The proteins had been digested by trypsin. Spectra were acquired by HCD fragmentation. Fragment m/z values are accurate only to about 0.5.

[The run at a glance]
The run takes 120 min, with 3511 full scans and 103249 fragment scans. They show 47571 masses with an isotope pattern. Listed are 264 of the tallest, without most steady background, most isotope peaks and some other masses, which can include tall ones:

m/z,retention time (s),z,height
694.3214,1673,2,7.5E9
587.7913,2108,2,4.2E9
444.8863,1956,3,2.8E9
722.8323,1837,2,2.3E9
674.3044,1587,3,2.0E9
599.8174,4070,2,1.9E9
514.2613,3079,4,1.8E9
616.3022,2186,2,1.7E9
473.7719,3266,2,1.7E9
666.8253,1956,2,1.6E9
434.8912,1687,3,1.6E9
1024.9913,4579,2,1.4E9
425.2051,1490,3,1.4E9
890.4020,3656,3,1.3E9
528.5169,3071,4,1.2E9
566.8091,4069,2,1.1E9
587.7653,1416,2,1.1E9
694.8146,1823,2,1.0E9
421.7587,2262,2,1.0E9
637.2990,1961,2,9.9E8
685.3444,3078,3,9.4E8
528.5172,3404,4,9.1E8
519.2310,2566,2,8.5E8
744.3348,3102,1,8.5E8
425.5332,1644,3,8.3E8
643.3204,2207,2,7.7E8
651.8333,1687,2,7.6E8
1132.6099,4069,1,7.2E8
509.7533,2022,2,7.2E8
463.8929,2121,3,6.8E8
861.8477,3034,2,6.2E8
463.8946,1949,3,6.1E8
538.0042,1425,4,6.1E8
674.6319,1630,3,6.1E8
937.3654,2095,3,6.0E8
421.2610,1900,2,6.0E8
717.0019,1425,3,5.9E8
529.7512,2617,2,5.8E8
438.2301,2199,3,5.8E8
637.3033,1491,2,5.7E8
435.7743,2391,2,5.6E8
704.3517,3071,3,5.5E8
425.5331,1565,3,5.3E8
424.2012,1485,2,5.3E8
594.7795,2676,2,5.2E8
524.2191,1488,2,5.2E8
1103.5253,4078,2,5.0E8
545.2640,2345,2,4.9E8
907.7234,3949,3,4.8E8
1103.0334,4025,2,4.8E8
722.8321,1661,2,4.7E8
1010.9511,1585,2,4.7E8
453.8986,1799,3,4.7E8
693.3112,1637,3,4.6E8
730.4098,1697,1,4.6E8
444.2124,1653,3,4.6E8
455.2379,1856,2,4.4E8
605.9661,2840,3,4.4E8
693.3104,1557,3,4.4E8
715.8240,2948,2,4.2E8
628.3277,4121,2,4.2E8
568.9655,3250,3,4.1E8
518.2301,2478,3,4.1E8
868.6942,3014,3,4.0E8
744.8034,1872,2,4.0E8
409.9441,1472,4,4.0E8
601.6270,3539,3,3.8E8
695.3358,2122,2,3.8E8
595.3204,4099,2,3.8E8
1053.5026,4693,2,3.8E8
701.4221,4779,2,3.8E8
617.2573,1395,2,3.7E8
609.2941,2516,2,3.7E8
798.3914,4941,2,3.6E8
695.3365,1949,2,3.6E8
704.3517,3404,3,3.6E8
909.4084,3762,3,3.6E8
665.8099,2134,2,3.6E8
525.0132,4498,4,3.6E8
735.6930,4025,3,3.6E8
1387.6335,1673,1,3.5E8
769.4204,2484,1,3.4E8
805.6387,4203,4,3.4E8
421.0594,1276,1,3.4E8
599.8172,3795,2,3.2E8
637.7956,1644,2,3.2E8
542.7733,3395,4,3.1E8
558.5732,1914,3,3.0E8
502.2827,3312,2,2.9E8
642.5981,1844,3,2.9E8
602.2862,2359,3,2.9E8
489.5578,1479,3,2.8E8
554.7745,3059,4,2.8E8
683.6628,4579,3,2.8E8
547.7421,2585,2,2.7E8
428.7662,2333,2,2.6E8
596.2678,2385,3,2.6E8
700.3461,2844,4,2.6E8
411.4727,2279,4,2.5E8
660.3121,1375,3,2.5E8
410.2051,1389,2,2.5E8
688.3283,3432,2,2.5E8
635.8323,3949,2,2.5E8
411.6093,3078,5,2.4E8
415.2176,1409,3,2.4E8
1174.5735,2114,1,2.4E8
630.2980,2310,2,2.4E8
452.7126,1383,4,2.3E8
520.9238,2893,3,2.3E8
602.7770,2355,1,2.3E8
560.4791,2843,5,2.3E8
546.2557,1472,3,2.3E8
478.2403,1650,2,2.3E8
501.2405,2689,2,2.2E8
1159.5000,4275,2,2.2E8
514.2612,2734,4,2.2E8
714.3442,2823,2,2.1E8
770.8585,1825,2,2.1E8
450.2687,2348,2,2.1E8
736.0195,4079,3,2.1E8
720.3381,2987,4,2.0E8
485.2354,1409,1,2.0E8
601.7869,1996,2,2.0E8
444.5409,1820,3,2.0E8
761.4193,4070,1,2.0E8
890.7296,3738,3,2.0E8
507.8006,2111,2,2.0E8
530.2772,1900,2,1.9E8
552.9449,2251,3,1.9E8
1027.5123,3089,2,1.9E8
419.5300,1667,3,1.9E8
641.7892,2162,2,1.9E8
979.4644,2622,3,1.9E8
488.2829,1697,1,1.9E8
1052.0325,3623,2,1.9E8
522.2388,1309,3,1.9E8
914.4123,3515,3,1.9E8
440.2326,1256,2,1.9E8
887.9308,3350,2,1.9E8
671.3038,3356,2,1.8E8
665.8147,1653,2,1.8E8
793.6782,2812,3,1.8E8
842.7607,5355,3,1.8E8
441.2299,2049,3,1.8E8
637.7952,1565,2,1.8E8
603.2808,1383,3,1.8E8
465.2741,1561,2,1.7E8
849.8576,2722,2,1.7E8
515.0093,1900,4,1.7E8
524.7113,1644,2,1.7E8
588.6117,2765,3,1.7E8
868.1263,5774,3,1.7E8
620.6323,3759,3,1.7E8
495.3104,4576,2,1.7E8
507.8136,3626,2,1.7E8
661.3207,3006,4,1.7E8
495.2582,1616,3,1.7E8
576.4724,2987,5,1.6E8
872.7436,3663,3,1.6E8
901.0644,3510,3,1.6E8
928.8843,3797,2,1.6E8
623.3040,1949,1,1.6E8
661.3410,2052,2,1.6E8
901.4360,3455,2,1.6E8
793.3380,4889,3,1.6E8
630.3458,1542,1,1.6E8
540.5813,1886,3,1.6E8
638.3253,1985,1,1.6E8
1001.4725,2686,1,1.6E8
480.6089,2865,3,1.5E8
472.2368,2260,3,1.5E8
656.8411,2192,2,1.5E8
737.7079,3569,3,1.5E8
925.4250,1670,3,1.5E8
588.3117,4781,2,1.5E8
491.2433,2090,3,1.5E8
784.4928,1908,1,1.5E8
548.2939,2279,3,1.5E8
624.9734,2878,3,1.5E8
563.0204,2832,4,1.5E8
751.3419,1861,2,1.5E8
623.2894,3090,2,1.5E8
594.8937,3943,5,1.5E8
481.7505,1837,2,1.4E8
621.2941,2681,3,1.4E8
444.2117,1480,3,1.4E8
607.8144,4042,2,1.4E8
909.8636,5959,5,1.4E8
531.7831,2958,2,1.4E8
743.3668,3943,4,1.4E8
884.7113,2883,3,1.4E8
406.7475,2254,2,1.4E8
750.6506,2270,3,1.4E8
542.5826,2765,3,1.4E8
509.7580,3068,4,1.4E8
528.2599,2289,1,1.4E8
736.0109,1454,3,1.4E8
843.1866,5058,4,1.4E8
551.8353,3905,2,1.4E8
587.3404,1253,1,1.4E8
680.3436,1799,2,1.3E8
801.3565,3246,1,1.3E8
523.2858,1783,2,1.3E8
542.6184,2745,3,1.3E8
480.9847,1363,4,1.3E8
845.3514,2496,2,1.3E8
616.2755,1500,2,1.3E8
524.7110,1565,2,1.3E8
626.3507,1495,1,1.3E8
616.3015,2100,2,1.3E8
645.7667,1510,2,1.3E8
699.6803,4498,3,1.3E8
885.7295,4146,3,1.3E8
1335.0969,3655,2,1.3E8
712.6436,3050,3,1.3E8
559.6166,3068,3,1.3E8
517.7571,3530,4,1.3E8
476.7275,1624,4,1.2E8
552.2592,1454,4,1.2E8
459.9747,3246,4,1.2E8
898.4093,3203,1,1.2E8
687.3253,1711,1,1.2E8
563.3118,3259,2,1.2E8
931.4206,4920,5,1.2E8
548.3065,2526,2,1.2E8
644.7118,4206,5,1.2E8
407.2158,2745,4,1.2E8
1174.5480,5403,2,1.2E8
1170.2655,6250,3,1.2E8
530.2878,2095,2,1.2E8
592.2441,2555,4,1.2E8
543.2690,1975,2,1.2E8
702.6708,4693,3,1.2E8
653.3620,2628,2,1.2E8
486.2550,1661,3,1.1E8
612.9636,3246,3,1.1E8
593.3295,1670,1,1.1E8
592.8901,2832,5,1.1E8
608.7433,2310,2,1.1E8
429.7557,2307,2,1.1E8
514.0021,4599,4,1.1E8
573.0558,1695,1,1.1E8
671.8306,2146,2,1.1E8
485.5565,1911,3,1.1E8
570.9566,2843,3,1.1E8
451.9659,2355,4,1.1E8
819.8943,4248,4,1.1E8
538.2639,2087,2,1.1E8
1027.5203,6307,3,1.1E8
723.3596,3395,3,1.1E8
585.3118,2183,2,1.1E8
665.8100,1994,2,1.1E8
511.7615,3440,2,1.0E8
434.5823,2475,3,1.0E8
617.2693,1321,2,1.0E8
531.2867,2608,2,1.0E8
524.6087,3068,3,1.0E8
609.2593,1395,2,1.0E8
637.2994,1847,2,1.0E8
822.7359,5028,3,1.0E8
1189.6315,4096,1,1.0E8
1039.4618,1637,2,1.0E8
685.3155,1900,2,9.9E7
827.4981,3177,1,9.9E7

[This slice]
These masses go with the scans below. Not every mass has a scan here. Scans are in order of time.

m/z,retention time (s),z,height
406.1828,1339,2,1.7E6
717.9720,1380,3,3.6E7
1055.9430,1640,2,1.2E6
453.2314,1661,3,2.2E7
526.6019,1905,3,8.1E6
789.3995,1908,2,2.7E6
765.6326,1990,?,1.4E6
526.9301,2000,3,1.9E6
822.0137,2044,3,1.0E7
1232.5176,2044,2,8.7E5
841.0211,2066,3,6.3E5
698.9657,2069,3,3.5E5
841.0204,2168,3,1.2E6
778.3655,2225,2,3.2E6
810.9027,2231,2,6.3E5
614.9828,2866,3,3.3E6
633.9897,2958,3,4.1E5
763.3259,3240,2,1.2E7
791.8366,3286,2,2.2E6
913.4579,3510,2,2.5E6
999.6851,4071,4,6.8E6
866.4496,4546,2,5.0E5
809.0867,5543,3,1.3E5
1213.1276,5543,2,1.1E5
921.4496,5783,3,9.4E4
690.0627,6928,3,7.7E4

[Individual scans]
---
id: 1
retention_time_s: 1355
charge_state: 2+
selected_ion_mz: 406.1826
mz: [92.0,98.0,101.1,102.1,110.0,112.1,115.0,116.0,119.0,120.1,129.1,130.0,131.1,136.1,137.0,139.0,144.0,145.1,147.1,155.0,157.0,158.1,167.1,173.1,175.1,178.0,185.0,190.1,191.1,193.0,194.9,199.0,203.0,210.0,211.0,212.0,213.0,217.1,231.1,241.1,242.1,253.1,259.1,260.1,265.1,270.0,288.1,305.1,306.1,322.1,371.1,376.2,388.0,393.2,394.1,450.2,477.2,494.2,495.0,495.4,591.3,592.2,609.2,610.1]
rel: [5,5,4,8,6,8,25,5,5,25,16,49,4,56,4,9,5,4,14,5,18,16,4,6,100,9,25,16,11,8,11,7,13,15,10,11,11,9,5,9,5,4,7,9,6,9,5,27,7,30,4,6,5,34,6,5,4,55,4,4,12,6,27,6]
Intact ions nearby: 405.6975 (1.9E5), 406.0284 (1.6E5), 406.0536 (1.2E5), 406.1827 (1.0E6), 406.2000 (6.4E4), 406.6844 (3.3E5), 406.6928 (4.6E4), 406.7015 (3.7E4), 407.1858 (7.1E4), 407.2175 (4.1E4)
Assignment: DSDTAFR (confidence 99%)
Peak annotations: [(120.1, "imm. F"), (157.0, "y1-H2O"), (175.1, "y1 or a2"), (185.0, "b2-H2O"), (203.0, "b2"), (305.1, "y2-NH3 or y5^2+"), (322.1, "y2"), (376.2, "y3-NH3"), (393.2, "y3"), (394.1, "y3 iso1"), (477.2, "y4-NH3"), (494.2, "y4"), (495.0, "y4 iso1"), (591.3, "y5-H2O"), (609.2, "y5"), (610.1, "y5 iso1")]

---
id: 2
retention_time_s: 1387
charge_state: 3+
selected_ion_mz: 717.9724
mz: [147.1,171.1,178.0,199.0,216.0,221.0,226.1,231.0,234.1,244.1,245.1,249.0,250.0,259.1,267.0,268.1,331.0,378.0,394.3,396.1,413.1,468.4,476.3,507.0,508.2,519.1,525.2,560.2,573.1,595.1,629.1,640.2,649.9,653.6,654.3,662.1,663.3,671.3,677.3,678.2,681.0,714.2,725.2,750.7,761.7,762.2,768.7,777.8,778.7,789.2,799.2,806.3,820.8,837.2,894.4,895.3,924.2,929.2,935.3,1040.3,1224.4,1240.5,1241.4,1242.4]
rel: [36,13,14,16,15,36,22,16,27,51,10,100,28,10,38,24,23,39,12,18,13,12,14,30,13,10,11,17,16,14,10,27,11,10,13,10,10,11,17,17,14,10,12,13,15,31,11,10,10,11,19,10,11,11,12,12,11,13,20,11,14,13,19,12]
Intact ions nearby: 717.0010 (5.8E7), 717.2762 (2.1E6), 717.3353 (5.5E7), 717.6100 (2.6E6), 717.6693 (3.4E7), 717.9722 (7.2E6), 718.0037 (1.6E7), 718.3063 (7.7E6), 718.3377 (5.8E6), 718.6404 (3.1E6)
Assignment: EHEEPTTSEM[+57.0215]AEETYSPK (confidence 45%); alternatively EHEEPTTSEMAEE[+57.0215]TYSPK (confidence 10%); alternatively EHEEPTTSEMAE[+57.0215]ETYSPK (confidence 10%)
Peak annotations (best match): [(147.1, "y1"), (226.1, "y2-H2O"), (244.1, "y2"), (249.0, "b2-H2O"), (267.0, "b2"), (378.0, "b3-H2O"), (396.1, "b3"), (525.2, "b4"), (595.1, "y5"), (820.8, "b14-H2O^2+"), (924.2, "y8"), (1040.3, "b9"), (1241.4, "y10"), (1242.4, "y10 iso1")]

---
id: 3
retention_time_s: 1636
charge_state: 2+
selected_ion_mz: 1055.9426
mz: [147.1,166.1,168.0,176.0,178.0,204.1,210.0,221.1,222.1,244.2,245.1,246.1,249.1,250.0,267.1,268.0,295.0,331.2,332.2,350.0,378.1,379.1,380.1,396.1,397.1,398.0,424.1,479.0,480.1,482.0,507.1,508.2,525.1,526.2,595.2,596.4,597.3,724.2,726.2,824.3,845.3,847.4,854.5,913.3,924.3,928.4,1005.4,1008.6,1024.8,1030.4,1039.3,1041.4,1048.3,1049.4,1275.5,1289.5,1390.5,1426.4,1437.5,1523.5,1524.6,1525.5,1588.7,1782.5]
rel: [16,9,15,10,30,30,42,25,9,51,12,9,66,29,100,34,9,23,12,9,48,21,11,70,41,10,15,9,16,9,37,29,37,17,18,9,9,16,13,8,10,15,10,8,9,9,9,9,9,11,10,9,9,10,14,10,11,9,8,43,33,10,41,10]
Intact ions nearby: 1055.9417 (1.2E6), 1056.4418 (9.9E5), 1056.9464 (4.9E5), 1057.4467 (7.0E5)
Assignment: EHEEPTTSEM[+15.9949]AEETYSPK (confidence 99%)
Peak annotations: [(147.1, "y1"), (244.2, "y2"), (249.1, "b2-H2O"), (267.1, "b2"), (331.2, "y3"), (378.1, "b3-H2O"), (396.1, "b3"), (507.1, "b4-H2O"), (525.1, "b4"), (526.2, "b4 iso1"), (595.2, "y5"), (724.2, "y6"), (824.3, "b7"), (924.3, "y8")]

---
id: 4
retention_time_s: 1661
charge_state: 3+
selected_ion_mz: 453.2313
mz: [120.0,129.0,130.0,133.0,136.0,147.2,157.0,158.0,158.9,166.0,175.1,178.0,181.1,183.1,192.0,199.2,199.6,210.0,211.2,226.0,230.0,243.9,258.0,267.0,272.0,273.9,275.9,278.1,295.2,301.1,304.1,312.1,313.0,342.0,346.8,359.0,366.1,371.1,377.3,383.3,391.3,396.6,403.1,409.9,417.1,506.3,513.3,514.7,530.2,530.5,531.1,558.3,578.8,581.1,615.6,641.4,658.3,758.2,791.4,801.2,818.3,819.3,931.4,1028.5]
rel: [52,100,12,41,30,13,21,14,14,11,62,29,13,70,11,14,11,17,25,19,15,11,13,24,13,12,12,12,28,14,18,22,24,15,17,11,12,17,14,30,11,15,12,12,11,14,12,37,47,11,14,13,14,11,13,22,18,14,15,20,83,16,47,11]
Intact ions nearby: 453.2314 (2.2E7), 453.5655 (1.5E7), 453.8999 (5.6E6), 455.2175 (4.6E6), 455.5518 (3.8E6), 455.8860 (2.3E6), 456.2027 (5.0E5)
Assignment: NSKPIC[+57.0215]QFAHR (confidence 99%)
Peak annotations: [(120.0, "imm. F"), (157.0, "y1-H2O or y2^2+"), (175.1, "y1"), (192.0, "y3^2+"), (312.1, "y2"), (366.1, "y3-NH3"), (383.3, "y3"), (514.7, "y8^2+"), (530.2, "y4"), (578.8, "y9^2+"), (658.3, "y5"), (801.2, "y6-NH3"), (818.3, "y6"), (819.3, "y6 iso1"), (931.4, "y7"), (1028.5, "y8")]

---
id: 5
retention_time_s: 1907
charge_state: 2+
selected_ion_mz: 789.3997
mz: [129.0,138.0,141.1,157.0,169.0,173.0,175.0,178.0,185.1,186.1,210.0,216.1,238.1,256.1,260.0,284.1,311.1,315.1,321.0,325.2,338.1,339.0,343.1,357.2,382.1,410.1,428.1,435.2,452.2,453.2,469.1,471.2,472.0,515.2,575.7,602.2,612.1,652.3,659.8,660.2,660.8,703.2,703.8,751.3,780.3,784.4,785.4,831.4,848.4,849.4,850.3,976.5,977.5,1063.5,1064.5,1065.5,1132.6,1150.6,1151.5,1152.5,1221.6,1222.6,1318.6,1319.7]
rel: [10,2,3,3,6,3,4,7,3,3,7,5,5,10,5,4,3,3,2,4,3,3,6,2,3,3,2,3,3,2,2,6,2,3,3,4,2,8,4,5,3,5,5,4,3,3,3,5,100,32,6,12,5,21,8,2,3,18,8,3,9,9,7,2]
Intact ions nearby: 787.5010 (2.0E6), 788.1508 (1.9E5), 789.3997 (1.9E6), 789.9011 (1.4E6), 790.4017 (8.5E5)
Assignment: GDSPASSKPVSINYR (confidence 99%)
Peak annotations: [(157.0, "y1-H2O"), (173.0, "b2"), (175.0, "y1"), (260.0, "b3"), (338.1, "y2"), (339.0, "b4-H2O"), (357.2, "b4"), (410.1, "b5-H2O"), (428.1, "b5"), (435.2, "y3-NH3"), (452.2, "y3"), (515.2, "b6"), (602.2, "b7"), (652.3, "y5"), (659.8, "y12^2+"), (751.3, "y6"), (780.3, "p-H2O^2+"), (831.4, "y7-NH3"), (848.4, "y7"), (849.4, "y7 iso1"), (976.5, "y8"), (977.5, "y8 iso1"), (1063.5, "y9"), (1064.5, "y9 iso1"), (1132.6, "y10-H2O"), (1150.6, "y10"), (1151.5, "y10 iso1"), (1221.6, "y11"), (1222.6, "y11 iso1"), (1318.6, "y12"), (1319.7, "y12 iso1")]

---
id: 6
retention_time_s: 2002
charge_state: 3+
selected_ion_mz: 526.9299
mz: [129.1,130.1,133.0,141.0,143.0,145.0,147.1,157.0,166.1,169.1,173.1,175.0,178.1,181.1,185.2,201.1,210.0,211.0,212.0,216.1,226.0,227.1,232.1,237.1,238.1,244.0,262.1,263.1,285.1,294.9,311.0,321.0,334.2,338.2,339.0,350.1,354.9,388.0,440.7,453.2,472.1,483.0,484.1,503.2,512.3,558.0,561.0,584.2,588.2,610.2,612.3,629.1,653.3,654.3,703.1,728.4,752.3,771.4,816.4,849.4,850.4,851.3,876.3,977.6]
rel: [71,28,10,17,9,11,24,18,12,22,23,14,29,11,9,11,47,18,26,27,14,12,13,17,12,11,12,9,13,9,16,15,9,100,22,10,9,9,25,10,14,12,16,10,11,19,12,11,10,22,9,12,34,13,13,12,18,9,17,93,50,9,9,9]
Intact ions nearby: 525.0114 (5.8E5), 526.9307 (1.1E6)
Compared with scan 5, this peptide measures about 0.98 Da heavier. The peaks in common include that scan's b2, y1 and y2.
Assignment: GDSPASSKPVSIN[+0.9840]YR (confidence 99%)
Peak annotations: [(145.0, "a2"), (173.1, "b2"), (175.0, "y1"), (232.1, "a3"), (338.2, "y2"), (453.2, "y3"), (584.2, "b7-H2O"), (612.3, "y11^2+ or b13-H2O^2+"), (653.3, "y5"), (654.3, "y5 iso1"), (752.3, "y6"), (849.4, "y7"), (850.4, "y7 iso1")]

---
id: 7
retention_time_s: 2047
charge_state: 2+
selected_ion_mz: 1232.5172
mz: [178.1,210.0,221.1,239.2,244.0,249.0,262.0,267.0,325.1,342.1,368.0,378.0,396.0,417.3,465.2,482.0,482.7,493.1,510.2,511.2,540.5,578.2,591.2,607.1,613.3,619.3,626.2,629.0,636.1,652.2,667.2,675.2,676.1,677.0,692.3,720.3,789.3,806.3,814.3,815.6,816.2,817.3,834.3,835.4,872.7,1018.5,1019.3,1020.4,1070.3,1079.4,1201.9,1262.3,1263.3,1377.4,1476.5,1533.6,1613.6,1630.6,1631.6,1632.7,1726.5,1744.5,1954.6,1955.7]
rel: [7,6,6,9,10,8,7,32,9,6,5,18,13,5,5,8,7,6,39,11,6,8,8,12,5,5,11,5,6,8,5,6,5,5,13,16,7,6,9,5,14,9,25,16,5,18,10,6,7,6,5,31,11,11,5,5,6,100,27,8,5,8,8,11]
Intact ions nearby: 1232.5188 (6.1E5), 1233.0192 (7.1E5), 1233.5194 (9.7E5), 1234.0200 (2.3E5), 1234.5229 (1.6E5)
Assignment: HEENPINPGVDQC[+57.0215]C[+57.0215]TSSYSNR (confidence 99%)
Peak annotations: [(249.0, "b2-H2O"), (267.0, "b2"), (368.0, "a3"), (378.0, "b3-H2O"), (396.0, "b3"), (482.0, "a4"), (493.1, "b4-NH3"), (510.2, "b4"), (511.2, "b4 iso1"), (607.1, "b5"), (626.2, "y5"), (692.3, "a6"), (720.3, "b6"), (806.3, "a7"), (814.3, "y7"), (816.2, "b7-H2O or y14^2+"), (834.3, "b7"), (835.4, "b7 iso1"), (872.7, "y15^2+"), (1070.3, "b10-NH3"), (1262.3, "y10"), (1263.3, "y10 iso1"), (1377.4, "y11"), (1476.5, "y12"), (1533.6, "y13"), (1613.6, "y14-NH3"), (1630.6, "y14"), (1631.6, "y14 iso1"), (1726.5, "y15-H2O"), (1744.5, "y15")]

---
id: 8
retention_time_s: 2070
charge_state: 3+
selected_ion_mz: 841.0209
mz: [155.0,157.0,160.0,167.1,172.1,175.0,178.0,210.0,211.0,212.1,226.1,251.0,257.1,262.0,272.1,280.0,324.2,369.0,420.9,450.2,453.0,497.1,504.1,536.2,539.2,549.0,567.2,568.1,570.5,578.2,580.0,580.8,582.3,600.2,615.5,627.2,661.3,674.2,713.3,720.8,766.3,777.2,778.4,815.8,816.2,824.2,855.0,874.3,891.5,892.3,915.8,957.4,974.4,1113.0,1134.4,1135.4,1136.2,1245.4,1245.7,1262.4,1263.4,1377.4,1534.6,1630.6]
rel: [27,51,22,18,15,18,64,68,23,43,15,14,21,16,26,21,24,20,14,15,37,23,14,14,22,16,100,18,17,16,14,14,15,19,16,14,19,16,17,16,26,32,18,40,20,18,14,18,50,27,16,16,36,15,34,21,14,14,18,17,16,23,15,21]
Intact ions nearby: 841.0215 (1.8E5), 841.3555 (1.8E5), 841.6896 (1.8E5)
Against scan 7, this peptide measures about 57.02 Da heavier. Recurring here: that scan's y10, y11 and y14. Moved by the same mass: scan 7's b2 to 324.2, b3 to 453.0, b4 to 567.2, b6 to 777.2, b7 to 891.5.
Assignment: [+57.0215]-HEENPINPGVDQC[+57.0215]C[+57.0215]TSSYSNR (confidence 55%); alternatively H[+57.0215]EENPINPGVDQC[+57.0215]C[+57.0215]TSSYSNR (confidence 15%)
Peak annotations (best match): [(157.0, "y1-H2O"), (167.1, "a1"), (175.0, "y1"), (272.1, "y2-NH3"), (324.2, "b2"), (453.0, "b3"), (539.2, "y4"), (549.0, "b4-H2O"), (567.2, "b4"), (568.1, "b4 iso1"), (713.3, "y6"), (777.2, "b6"), (778.4, "b6 iso1"), (815.8, "y14^2+"), (874.3, "b7-NH3"), (891.5, "b7"), (892.3, "b7 iso1"), (957.4, "y8-NH3"), (974.4, "y8"), (1134.4, "y9"), (1135.4, "y9 iso1"), (1245.4, "y10-NH3"), (1262.4, "y10"), (1263.4, "y10 iso1"), (1377.4, "y11"), (1630.6, "y14")]

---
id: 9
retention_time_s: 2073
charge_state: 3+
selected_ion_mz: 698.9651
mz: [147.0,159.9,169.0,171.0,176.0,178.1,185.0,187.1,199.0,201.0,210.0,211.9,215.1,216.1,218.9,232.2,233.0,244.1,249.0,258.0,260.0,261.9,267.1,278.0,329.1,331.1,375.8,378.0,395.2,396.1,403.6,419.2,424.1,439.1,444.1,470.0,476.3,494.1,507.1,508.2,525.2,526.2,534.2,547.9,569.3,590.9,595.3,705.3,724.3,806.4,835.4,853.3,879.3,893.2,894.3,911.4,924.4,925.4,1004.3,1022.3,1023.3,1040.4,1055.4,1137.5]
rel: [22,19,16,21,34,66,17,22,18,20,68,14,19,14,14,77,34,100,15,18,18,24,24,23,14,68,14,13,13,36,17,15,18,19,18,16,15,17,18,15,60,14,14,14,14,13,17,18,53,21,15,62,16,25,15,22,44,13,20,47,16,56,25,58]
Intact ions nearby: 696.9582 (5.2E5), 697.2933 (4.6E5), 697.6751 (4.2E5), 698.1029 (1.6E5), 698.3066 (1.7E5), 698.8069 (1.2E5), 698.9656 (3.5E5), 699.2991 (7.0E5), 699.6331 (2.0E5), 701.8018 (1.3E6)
Against scan 3, the neutral mass is about 16.00 Da lighter. The peaks in common include scan 3's b3, b4, y1, y2, y3, y5, y6 and y8.
Assignment: EHEEPTTSEMAEETYSPK (confidence 99%)
Peak annotations: [(147.0, "y1"), (244.1, "y2"), (249.0, "b2-H2O"), (267.1, "b2"), (331.1, "y3"), (378.0, "b3-H2O"), (396.1, "b3"), (494.1, "y4"), (507.1, "b4-H2O"), (525.2, "b4"), (526.2, "b4 iso1"), (595.3, "y5"), (705.3, "b6-H2O"), (724.3, "y6"), (806.4, "b7-H2O"), (853.3, "y7"), (893.2, "b8-H2O"), (894.3, "b8-H2O iso1"), (911.4, "b8"), (924.4, "y8"), (925.4, "y8 iso1"), (1040.4, "b9"), (1055.4, "y9")]

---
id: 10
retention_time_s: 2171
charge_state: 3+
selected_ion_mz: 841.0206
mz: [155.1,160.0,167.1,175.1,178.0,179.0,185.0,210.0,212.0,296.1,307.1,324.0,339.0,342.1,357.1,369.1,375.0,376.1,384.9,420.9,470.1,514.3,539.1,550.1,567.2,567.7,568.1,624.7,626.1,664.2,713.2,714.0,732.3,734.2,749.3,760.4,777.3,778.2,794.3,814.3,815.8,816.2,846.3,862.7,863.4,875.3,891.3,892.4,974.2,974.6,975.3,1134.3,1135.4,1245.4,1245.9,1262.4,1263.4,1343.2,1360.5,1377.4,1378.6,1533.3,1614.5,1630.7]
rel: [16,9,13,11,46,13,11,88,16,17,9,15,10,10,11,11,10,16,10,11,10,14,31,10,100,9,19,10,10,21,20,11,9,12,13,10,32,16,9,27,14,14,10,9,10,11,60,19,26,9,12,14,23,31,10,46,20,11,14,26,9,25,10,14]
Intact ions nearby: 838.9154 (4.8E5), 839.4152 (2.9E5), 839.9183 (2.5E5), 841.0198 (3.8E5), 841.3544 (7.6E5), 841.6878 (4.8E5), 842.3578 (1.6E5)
Assignment: [+57.0215]-HEENPINPGVDQC[+57.0215]C[+57.0215]TSSYSNR (confidence 45%); alternatively H[+57.0215]EENPINPGVDQC[+57.0215]C[+57.0215]TSSYSNR (confidence 25%); alternatively HE[+57.0215]ENPINPGVDQC[+57.0215]C[+57.0215]TSSYSNR (confidence 5%)
Peak annotations (best match): [(167.1, "a1"), (175.1, "y1"), (296.1, "a2"), (324.0, "b2"), (357.1, "y6^2+"), (376.1, "y3"), (539.1, "y4"), (550.1, "b4-NH3"), (567.2, "b4"), (567.7, "y9^2+"), (626.1, "y5"), (664.2, "b5"), (713.2, "y6"), (749.3, "a6"), (777.3, "b6"), (778.2, "b6 iso1"), (814.3, "y7"), (816.2, "y14^2+"), (863.4, "a7"), (891.3, "b7"), (892.4, "b7 iso1"), (974.2, "y8"), (1134.3, "y9"), (1245.4, "y10-NH3"), (1262.4, "y10"), (1263.4, "y10 iso1"), (1377.4, "y11"), (1378.6, "y11 iso1"), (1630.7, "y14")]

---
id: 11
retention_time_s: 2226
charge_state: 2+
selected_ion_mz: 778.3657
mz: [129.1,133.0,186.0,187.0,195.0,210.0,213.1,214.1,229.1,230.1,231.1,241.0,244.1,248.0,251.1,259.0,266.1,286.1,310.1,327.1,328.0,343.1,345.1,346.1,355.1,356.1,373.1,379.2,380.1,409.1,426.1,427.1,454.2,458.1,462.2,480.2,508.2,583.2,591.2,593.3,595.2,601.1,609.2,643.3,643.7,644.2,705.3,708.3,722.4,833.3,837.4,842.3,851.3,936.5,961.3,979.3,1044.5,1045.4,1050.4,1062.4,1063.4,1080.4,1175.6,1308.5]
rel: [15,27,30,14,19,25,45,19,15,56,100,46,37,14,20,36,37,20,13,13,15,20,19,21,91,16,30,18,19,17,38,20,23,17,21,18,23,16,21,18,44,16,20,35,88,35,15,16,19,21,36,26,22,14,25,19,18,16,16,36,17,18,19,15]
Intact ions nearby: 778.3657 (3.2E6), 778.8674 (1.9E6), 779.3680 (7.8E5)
Assignment: EENVEIHQTLDQT (confidence 99%)
Peak annotations: [(231.1, "a2"), (241.0, "b2-H2O"), (248.0, "y2"), (259.0, "b2"), (345.1, "a3 or y3-H2O"), (346.1, "y3-NH3"), (355.1, "b3-H2O"), (373.1, "b3"), (426.1, "b7^2+"), (454.2, "b4-H2O"), (458.1, "y4-H2O"), (583.2, "b5-H2O"), (601.1, "b5"), (705.3, "y6"), (833.3, "b7-H2O"), (842.3, "y7"), (851.3, "b7"), (961.3, "b8-H2O"), (979.3, "b8"), (1062.4, "b9-H2O"), (1080.4, "b9"), (1175.6, "b10-H2O"), (1308.5, "b11")]

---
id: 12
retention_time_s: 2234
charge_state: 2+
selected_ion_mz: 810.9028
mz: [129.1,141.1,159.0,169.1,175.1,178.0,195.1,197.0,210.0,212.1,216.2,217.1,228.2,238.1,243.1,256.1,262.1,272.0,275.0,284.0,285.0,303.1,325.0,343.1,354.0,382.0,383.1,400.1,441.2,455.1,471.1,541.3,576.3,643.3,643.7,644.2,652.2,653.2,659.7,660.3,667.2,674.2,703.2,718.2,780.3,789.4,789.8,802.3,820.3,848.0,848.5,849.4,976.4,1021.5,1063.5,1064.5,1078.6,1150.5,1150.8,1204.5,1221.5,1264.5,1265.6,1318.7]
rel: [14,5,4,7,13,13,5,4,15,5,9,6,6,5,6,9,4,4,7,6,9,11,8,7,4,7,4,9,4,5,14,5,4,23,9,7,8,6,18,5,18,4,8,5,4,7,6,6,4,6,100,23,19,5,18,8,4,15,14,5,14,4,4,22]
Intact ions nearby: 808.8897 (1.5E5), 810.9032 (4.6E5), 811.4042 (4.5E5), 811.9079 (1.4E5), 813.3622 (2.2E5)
Relative to scan 5, this peptide measures about 43.01 Da heavier. Recurring here: that scan's y5, y7, y8, y9, y10, y11, y12 and y12^2+. Moved by the same mass: that scan's b2 to 216.2, b3 to 303.1, b4 to 400.1, b5 to 471.1.
Assignment: [+43.0058]-GDSPASSKPVSINYR (confidence 85%)
Peak annotations: [(175.1, "y1"), (216.2, "b2"), (275.0, "a3"), (285.0, "b3-H2O"), (303.1, "b3"), (382.0, "b4-H2O"), (400.1, "b4"), (471.1, "b5"), (652.2, "y5"), (659.7, "y12^2+"), (848.5, "y7"), (849.4, "y7 iso1"), (976.4, "y8"), (1063.5, "y9"), (1064.5, "y9 iso1"), (1150.5, "y10"), (1221.5, "y11"), (1318.7, "y12")]

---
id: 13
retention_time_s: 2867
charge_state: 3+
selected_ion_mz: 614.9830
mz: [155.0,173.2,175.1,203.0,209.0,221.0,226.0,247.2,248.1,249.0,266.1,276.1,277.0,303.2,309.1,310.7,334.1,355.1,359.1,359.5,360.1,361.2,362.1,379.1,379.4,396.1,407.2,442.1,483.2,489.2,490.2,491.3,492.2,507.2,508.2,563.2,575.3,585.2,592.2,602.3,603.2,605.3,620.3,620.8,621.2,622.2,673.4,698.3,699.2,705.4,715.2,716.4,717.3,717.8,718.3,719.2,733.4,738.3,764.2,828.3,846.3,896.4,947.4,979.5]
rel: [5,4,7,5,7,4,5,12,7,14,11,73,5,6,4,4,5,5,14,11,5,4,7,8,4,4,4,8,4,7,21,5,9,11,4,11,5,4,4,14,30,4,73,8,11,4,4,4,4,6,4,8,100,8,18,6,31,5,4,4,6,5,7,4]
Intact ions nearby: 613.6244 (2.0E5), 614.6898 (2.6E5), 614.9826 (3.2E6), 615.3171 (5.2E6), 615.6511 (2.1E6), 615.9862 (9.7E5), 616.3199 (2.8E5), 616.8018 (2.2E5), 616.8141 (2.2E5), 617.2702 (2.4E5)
Assignment: QHLQLLYTEPGATDTR (confidence 99%)
Peak annotations: [(175.1, "y1"), (249.0, "b2-NH3"), (266.1, "b2"), (276.1, "y2"), (359.1, "y7^2+"), (362.1, "b3-NH3"), (379.1, "b3"), (489.2, "b4-H2O"), (490.2, "b4-NH3 or b8-H2O^2+"), (492.2, "y4"), (507.2, "b4"), (508.2, "b4 iso1"), (563.2, "y5"), (602.3, "b5-H2O"), (620.3, "y6 or b5"), (699.2, "y7-H2O"), (716.4, "b6-NH3"), (717.3, "y7"), (733.4, "b6"), (828.3, "y8-H2O"), (846.3, "y8"), (896.4, "b7"), (947.4, "y9")]

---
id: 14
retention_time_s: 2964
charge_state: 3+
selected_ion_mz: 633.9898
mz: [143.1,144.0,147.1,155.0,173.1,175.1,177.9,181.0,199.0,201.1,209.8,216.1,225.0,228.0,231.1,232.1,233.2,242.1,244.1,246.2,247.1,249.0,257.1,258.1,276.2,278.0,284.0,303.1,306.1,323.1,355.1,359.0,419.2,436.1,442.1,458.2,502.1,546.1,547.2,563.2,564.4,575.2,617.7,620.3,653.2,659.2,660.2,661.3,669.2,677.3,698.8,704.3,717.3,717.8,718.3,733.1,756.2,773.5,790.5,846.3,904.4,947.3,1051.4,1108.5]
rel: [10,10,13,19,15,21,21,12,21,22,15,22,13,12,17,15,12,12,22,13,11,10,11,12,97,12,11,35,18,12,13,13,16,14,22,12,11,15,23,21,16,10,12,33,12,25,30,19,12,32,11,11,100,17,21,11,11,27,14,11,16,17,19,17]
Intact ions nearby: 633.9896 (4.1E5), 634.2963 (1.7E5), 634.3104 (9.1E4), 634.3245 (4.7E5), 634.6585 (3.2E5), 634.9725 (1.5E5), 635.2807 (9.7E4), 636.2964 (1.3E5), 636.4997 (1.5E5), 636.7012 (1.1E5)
Against scan 13, the neutral mass is about 57.02 Da heavier. Recurring here: that scan's y1, y2, y5, y7, y8 and y9. Shifted by that mass: scan 13's b2 to 323.1, b3 to 436.1, b6 to 790.5.
Assignment: [+57.0215]-QHLQLLYTEPGATDTR (confidence 55%); alternatively QH[+57.0215]LQLLYTEPGATDTR (confidence 15%)
Peak annotations (best match): [(175.1, "y1"), (258.1, "y2-H2O"), (276.2, "y2"), (306.1, "b2-NH3"), (323.1, "b2"), (419.2, "b3-NH3"), (436.1, "b3"), (563.2, "y5"), (620.3, "y6"), (669.2, "b11^2+ or y12^2+"), (677.3, "b5"), (717.3, "y7"), (733.1, "y13^2+"), (790.5, "b6"), (846.3, "y8"), (947.3, "y9")]

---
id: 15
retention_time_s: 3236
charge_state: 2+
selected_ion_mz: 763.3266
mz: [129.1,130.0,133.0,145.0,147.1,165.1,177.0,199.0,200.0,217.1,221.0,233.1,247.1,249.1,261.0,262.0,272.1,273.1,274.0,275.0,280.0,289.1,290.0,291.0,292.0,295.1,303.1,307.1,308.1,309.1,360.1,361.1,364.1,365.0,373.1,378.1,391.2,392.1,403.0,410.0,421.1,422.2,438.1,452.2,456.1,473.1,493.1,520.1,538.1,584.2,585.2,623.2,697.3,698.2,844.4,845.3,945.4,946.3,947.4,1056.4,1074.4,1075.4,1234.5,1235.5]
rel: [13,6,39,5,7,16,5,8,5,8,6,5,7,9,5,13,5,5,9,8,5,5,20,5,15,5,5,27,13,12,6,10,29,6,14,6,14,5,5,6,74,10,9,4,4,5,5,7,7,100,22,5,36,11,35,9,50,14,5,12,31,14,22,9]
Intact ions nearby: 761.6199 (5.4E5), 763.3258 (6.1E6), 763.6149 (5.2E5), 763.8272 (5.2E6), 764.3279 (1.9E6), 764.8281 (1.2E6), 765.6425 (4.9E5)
Assignment: SGFC[+57.0215]ETFIYGGC[+57.0215]K (confidence 99%)
Peak annotations: [(129.1, "y1-H2O"), (145.0, "b2"), (147.1, "y1"), (274.0, "b3-H2O"), (289.1, "y2-H2O"), (290.0, "y2-NH3"), (292.0, "b3"), (307.1, "y2"), (364.1, "y3"), (365.0, "y3 iso1"), (421.1, "y4"), (422.2, "y4 iso1"), (452.2, "b4"), (473.1, "y8^2+"), (584.2, "y5"), (585.2, "y5 iso1"), (697.3, "y6"), (698.2, "y6 iso1"), (844.4, "y7"), (845.3, "y7 iso1"), (945.4, "y8"), (946.3, "y8 iso1"), (1056.4, "y9-H2O"), (1074.4, "y9"), (1075.4, "y9 iso1"), (1234.5, "y10"), (1235.5, "y10 iso1")]

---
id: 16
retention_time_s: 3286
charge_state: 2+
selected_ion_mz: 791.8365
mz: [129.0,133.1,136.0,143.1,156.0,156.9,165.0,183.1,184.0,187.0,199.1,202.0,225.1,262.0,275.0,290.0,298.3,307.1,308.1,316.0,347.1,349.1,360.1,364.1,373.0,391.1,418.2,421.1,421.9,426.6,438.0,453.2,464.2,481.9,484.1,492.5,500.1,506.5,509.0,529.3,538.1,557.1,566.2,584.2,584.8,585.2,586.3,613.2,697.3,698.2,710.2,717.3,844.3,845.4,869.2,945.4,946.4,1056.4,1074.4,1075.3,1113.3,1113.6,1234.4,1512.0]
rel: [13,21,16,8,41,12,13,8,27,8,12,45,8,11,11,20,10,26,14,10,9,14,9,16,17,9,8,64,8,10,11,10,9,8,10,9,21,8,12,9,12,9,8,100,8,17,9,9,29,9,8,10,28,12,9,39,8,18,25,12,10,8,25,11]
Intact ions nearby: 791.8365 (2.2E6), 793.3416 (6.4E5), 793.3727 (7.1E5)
Against scan 15, this peptide measures about 57.02 Da heavier. Shared peaks include scan 15's y3, y4, y5, y6, y7, y8, y9 and y10. Moved by the same mass: that scan's b2 to 202.0, b3 to 349.1, b4 to 509.0.
Assignment: [+57.0215]-SGFC[+57.0215]ETFIYGGC[+57.0215]K (confidence 75%)
Peak annotations: [(129.0, "y1-H2O"), (136.0, "imm. Y"), (184.0, "b2-H2O"), (202.0, "b2"), (290.0, "y2-NH3"), (307.1, "y2"), (347.1, "y3-NH3"), (349.1, "b3"), (364.1, "y3"), (421.1, "y4"), (421.9, "y4 iso1"), (509.0, "b4"), (566.2, "y5-H2O"), (584.2, "y5"), (697.3, "y6"), (698.2, "y6 iso1"), (844.3, "y7"), (845.4, "y7 iso1"), (945.4, "y8"), (946.4, "y8 iso1"), (1056.4, "y9-H2O"), (1074.4, "y9"), (1075.3, "y9 iso1"), (1234.4, "y10")]

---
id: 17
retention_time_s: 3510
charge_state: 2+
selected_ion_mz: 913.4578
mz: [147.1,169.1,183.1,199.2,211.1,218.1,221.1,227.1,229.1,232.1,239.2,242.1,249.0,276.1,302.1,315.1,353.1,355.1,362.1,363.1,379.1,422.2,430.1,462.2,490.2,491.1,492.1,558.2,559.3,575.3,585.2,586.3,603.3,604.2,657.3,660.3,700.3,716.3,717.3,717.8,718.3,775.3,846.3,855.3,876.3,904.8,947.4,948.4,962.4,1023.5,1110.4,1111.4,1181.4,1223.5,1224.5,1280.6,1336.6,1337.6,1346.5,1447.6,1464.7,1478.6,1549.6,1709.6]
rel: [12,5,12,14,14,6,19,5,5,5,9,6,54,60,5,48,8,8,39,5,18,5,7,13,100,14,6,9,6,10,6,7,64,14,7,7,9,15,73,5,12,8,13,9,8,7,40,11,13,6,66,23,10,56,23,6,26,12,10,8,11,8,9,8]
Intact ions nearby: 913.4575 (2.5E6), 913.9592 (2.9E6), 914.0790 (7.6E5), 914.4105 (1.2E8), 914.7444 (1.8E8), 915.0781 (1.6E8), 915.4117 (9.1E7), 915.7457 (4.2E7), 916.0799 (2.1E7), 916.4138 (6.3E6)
Against scan 13, the neutral mass is about 17.03 Da lighter. Recurring here: scan 13's y2, y7, y8 and y9. Moved by the same mass: scan 13's b2 to 249.0, b3 to 362.1, b4 to 490.2, b6 to 716.3.
Assignment: [-17.0265]-QHLQLLYTEPGATDTR (confidence 99%)
Peak annotations: [(221.1, "a2"), (232.1, "b2-NH3"), (249.0, "b2"), (276.1, "y2"), (362.1, "b3"), (363.1, "b3 iso1"), (462.2, "a4"), (490.2, "b4"), (491.1, "b4 iso1"), (575.3, "a5"), (585.2, "b5-H2O"), (586.3, "b5-NH3"), (603.3, "b5"), (604.2, "b5 iso1"), (700.3, "y7-NH3"), (716.3, "b6"), (717.3, "y7"), (846.3, "y8"), (947.4, "y9"), (948.4, "y9 iso1"), (962.4, "b8-H2O"), (1110.4, "y10"), (1111.4, "y10 iso1"), (1223.5, "y11"), (1224.5, "y11 iso1"), (1336.6, "y12"), (1337.6, "y12 iso1"), (1447.6, "y13-NH3"), (1464.7, "y13")]

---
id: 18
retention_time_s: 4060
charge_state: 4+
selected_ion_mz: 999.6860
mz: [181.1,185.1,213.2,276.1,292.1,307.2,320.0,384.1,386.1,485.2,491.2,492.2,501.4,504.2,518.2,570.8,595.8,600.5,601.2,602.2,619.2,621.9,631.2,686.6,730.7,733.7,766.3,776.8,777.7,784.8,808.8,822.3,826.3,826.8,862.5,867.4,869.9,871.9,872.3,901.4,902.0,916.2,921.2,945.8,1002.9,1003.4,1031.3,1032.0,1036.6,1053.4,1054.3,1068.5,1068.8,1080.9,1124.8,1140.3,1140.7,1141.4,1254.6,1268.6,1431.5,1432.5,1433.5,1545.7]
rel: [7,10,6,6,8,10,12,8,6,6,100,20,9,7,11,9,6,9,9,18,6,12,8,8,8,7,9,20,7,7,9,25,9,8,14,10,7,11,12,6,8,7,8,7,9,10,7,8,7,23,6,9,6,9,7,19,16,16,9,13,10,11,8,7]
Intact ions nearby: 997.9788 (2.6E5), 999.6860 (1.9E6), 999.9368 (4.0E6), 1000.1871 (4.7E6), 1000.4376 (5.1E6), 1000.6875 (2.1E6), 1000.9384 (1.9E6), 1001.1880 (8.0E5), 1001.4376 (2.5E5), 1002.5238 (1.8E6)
Assignment: [+57.0215]-ADPSAQTGIC[+57.0215]MAVEGDNC[+57.0215]VFDGVIYQSGETFQPSC[+57.0215]K (confidence 20%); alternatively ADPSAQTGIC[+57.0215]M[+57.0215]AVEGDNC[+57.0215]VFDGVIYQSGETFQPSC[+57.0215]K (confidence 5%)
Peak annotations (best match): [(307.2, "y2"), (491.2, "y4"), (492.2, "y4 iso1"), (570.8, "y10^2+"), (601.2, "y5-H2O"), (602.2, "y5-NH3"), (619.2, "y5"), (766.3, "y6"), (867.4, "y7"), (1032.0, "y18^2+"), (1036.6, "y9-NH3"), (1053.4, "y9"), (1054.3, "y9 iso1"), (1140.3, "y10"), (1254.6, "y22^2+"), (1268.6, "y11"), (1431.5, "y12"), (1432.5, "y12 iso1"), (1545.7, "b15")]

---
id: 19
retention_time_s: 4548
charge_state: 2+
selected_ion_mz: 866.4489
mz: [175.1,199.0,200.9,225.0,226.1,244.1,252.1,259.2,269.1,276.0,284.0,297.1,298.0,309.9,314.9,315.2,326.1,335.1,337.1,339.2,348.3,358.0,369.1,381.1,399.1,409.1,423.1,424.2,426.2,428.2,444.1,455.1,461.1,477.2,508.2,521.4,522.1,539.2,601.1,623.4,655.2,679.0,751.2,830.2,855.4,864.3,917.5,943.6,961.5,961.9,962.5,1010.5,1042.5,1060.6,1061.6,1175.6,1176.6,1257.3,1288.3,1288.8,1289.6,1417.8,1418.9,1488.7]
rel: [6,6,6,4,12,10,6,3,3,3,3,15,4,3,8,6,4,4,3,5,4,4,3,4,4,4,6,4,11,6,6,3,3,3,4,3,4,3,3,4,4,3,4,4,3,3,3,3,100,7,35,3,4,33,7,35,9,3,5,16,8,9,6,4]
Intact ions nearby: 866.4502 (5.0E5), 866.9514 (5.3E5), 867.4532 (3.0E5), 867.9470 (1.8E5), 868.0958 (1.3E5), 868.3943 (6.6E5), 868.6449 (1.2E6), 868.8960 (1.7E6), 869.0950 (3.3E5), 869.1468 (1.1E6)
Assignment: ENAELDVPIQSIFTR (confidence 99%)
Peak annotations: [(175.1, "y1"), (226.1, "b2-H2O"), (244.1, "b2"), (259.2, "y2-NH3"), (276.0, "y2"), (297.1, "b3-H2O"), (314.9, "b3"), (423.1, "y3"), (426.2, "b4-H2O"), (444.1, "b4"), (539.2, "b5-H2O"), (623.4, "y5"), (655.2, "b6-NH3"), (751.2, "y6"), (943.6, "y8-H2O"), (961.5, "y8"), (1042.5, "y9-H2O"), (1060.6, "y9"), (1061.6, "y9 iso1"), (1175.6, "y10"), (1176.6, "y10 iso1"), (1288.8, "y11"), (1289.6, "y11 iso1"), (1417.8, "y12"), (1418.9, "y12 iso1"), (1488.7, "y13")]

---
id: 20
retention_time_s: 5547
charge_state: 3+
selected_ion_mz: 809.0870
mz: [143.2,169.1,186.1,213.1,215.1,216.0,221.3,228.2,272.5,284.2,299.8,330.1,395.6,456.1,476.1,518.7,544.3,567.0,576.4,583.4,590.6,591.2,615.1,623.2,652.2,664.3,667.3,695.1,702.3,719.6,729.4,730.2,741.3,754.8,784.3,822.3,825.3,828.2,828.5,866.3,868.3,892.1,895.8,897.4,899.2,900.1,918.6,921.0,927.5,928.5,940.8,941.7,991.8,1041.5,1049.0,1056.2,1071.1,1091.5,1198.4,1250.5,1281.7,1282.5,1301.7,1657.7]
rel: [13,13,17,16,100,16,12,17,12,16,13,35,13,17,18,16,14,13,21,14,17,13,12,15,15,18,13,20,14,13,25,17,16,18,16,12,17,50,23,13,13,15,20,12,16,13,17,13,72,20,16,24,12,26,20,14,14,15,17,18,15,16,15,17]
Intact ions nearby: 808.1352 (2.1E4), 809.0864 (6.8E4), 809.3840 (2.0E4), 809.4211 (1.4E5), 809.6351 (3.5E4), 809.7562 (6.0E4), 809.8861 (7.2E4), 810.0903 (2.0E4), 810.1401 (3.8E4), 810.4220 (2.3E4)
Assignment: REEEANVVLTGTVEEILNVDPV (confidence 90%)
Peak annotations: [(215.1, "y2"), (272.5, "b4^2+"), (330.1, "y3"), (544.3, "b4"), (615.1, "b5"), (729.4, "b6"), (828.2, "b7"), (927.5, "b8"), (928.5, "b8 iso1"), (1049.0, "b19^2+"), (1281.7, "b12-H2O"), (1282.5, "b12-H2O iso1")]

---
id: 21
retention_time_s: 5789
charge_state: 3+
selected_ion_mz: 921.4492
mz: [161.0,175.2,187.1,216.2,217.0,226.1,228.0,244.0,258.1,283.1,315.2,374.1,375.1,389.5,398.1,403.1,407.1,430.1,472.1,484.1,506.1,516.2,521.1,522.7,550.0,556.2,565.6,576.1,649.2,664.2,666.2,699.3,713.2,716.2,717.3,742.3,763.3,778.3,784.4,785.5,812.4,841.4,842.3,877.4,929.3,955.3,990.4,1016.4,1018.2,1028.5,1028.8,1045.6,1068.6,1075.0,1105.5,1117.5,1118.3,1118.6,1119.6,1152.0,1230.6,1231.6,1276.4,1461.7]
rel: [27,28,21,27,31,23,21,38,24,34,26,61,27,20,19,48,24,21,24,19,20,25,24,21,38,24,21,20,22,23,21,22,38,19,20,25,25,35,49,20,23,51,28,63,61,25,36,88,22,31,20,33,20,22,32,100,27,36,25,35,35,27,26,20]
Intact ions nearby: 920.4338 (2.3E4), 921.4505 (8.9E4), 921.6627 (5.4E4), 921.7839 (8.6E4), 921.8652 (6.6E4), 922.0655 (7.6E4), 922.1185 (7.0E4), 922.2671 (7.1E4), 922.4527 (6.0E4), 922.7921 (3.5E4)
Assignment: PFIYQEVIDLGGEAITSSEYFGNGR (confidence 99%)
Peak annotations: [(175.2, "y1"), (217.0, "a2"), (403.1, "y4"), (521.1, "b4"), (550.0, "y5"), (649.2, "b5"), (713.2, "y6"), (716.2, "y13^2+"), (778.3, "b6"), (842.3, "y7"), (877.4, "b7"), (929.3, "y8"), (990.4, "b8"), (1016.4, "y9"), (1105.5, "b9"), (1117.5, "y10"), (1118.3, "y10 iso1"), (1230.6, "y11"), (1231.6, "y11 iso1"), (1461.7, "b13")]

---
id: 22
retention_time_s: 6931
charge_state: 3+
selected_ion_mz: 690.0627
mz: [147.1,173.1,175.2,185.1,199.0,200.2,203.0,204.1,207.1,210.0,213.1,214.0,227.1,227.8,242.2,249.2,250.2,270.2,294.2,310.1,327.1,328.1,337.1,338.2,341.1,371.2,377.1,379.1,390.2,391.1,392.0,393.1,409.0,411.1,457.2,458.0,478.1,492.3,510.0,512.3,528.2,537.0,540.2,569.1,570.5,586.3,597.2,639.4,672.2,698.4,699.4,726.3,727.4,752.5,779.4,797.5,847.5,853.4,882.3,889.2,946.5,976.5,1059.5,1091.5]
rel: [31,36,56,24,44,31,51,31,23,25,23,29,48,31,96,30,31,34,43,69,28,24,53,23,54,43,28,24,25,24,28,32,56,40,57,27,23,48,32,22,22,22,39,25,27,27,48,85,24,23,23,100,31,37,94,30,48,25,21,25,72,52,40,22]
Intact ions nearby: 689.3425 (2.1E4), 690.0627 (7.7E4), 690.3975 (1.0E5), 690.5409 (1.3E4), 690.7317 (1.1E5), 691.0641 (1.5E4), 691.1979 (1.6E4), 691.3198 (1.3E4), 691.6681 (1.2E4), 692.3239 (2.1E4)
Assignment: [+57.0215]-VLTPETVLVLVNYIYFK (confidence 70%)
Peak annotations: [(147.1, "y1"), (242.2, "a2"), (270.2, "b2"), (294.2, "y2"), (371.2, "b3"), (457.2, "y3"), (597.2, "b5"), (698.4, "b6"), (779.4, "b7-H2O"), (797.5, "b7 or b14-H2O^2+"), (847.5, "y6"), (946.5, "y7"), (1059.5, "y8")]

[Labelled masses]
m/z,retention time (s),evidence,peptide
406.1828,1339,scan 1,DSDTAFR
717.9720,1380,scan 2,EHEEPTTSEM[+57.0215]AEETYSPK (only a guess)
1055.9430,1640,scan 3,EHEEPTTSEM[+15.9949]AEETYSPK
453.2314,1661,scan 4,NSKPIC[+57.0215]QFAHR
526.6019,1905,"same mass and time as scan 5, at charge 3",GDSPASSKPVSINYR
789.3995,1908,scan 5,GDSPASSKPVSINYR
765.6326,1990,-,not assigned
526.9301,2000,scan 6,GDSPASSKPVSIN[+0.9840]YR
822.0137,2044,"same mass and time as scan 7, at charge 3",HEENPINPGVDQC[+57.0215]C[+57.0215]TSSYSNR
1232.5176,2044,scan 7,HEENPINPGVDQC[+57.0215]C[+57.0215]TSSYSNR
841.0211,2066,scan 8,[+57.0215]-HEENPINPGVDQC[+57.0215]C[+57.0215]TSSYSNR (uncertain)
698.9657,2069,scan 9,EHEEPTTSEMAEETYSPK
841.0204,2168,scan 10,[+57.0215]-HEENPINPGVDQC[+57.0215]C[+57.0215]TSSYSNR (only a guess)
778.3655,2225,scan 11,EENVEIHQTLDQT
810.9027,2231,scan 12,[+43.0058]-GDSPASSKPVSINYR
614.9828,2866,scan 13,QHLQLLYTEPGATDTR
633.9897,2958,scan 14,[+57.0215]-QHLQLLYTEPGATDTR (uncertain)
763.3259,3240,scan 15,SGFC[+57.0215]ETFIYGGC[+57.0215]K
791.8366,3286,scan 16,[+57.0215]-SGFC[+57.0215]ETFIYGGC[+57.0215]K (uncertain)
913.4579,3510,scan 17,[-17.0265]-QHLQLLYTEPGATDTR
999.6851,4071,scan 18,[+57.0215]-ADPSAQTGIC[+57.0215]MAVEGDNC[+57.0215]VFDGVIYQSGETFQPSC[+57.0215]K (only a guess)
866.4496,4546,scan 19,ENAELDVPIQSIFTR
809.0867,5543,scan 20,REEEANVVLTGTVEEILNVDPV
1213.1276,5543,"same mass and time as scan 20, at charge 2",REEEANVVLTGTVEEILNVDPV
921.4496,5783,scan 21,PFIYQEVIDLGGEAITSSEYFGNGR
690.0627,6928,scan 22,[+57.0215]-VLTPETVLVLVNYIYFK (uncertain)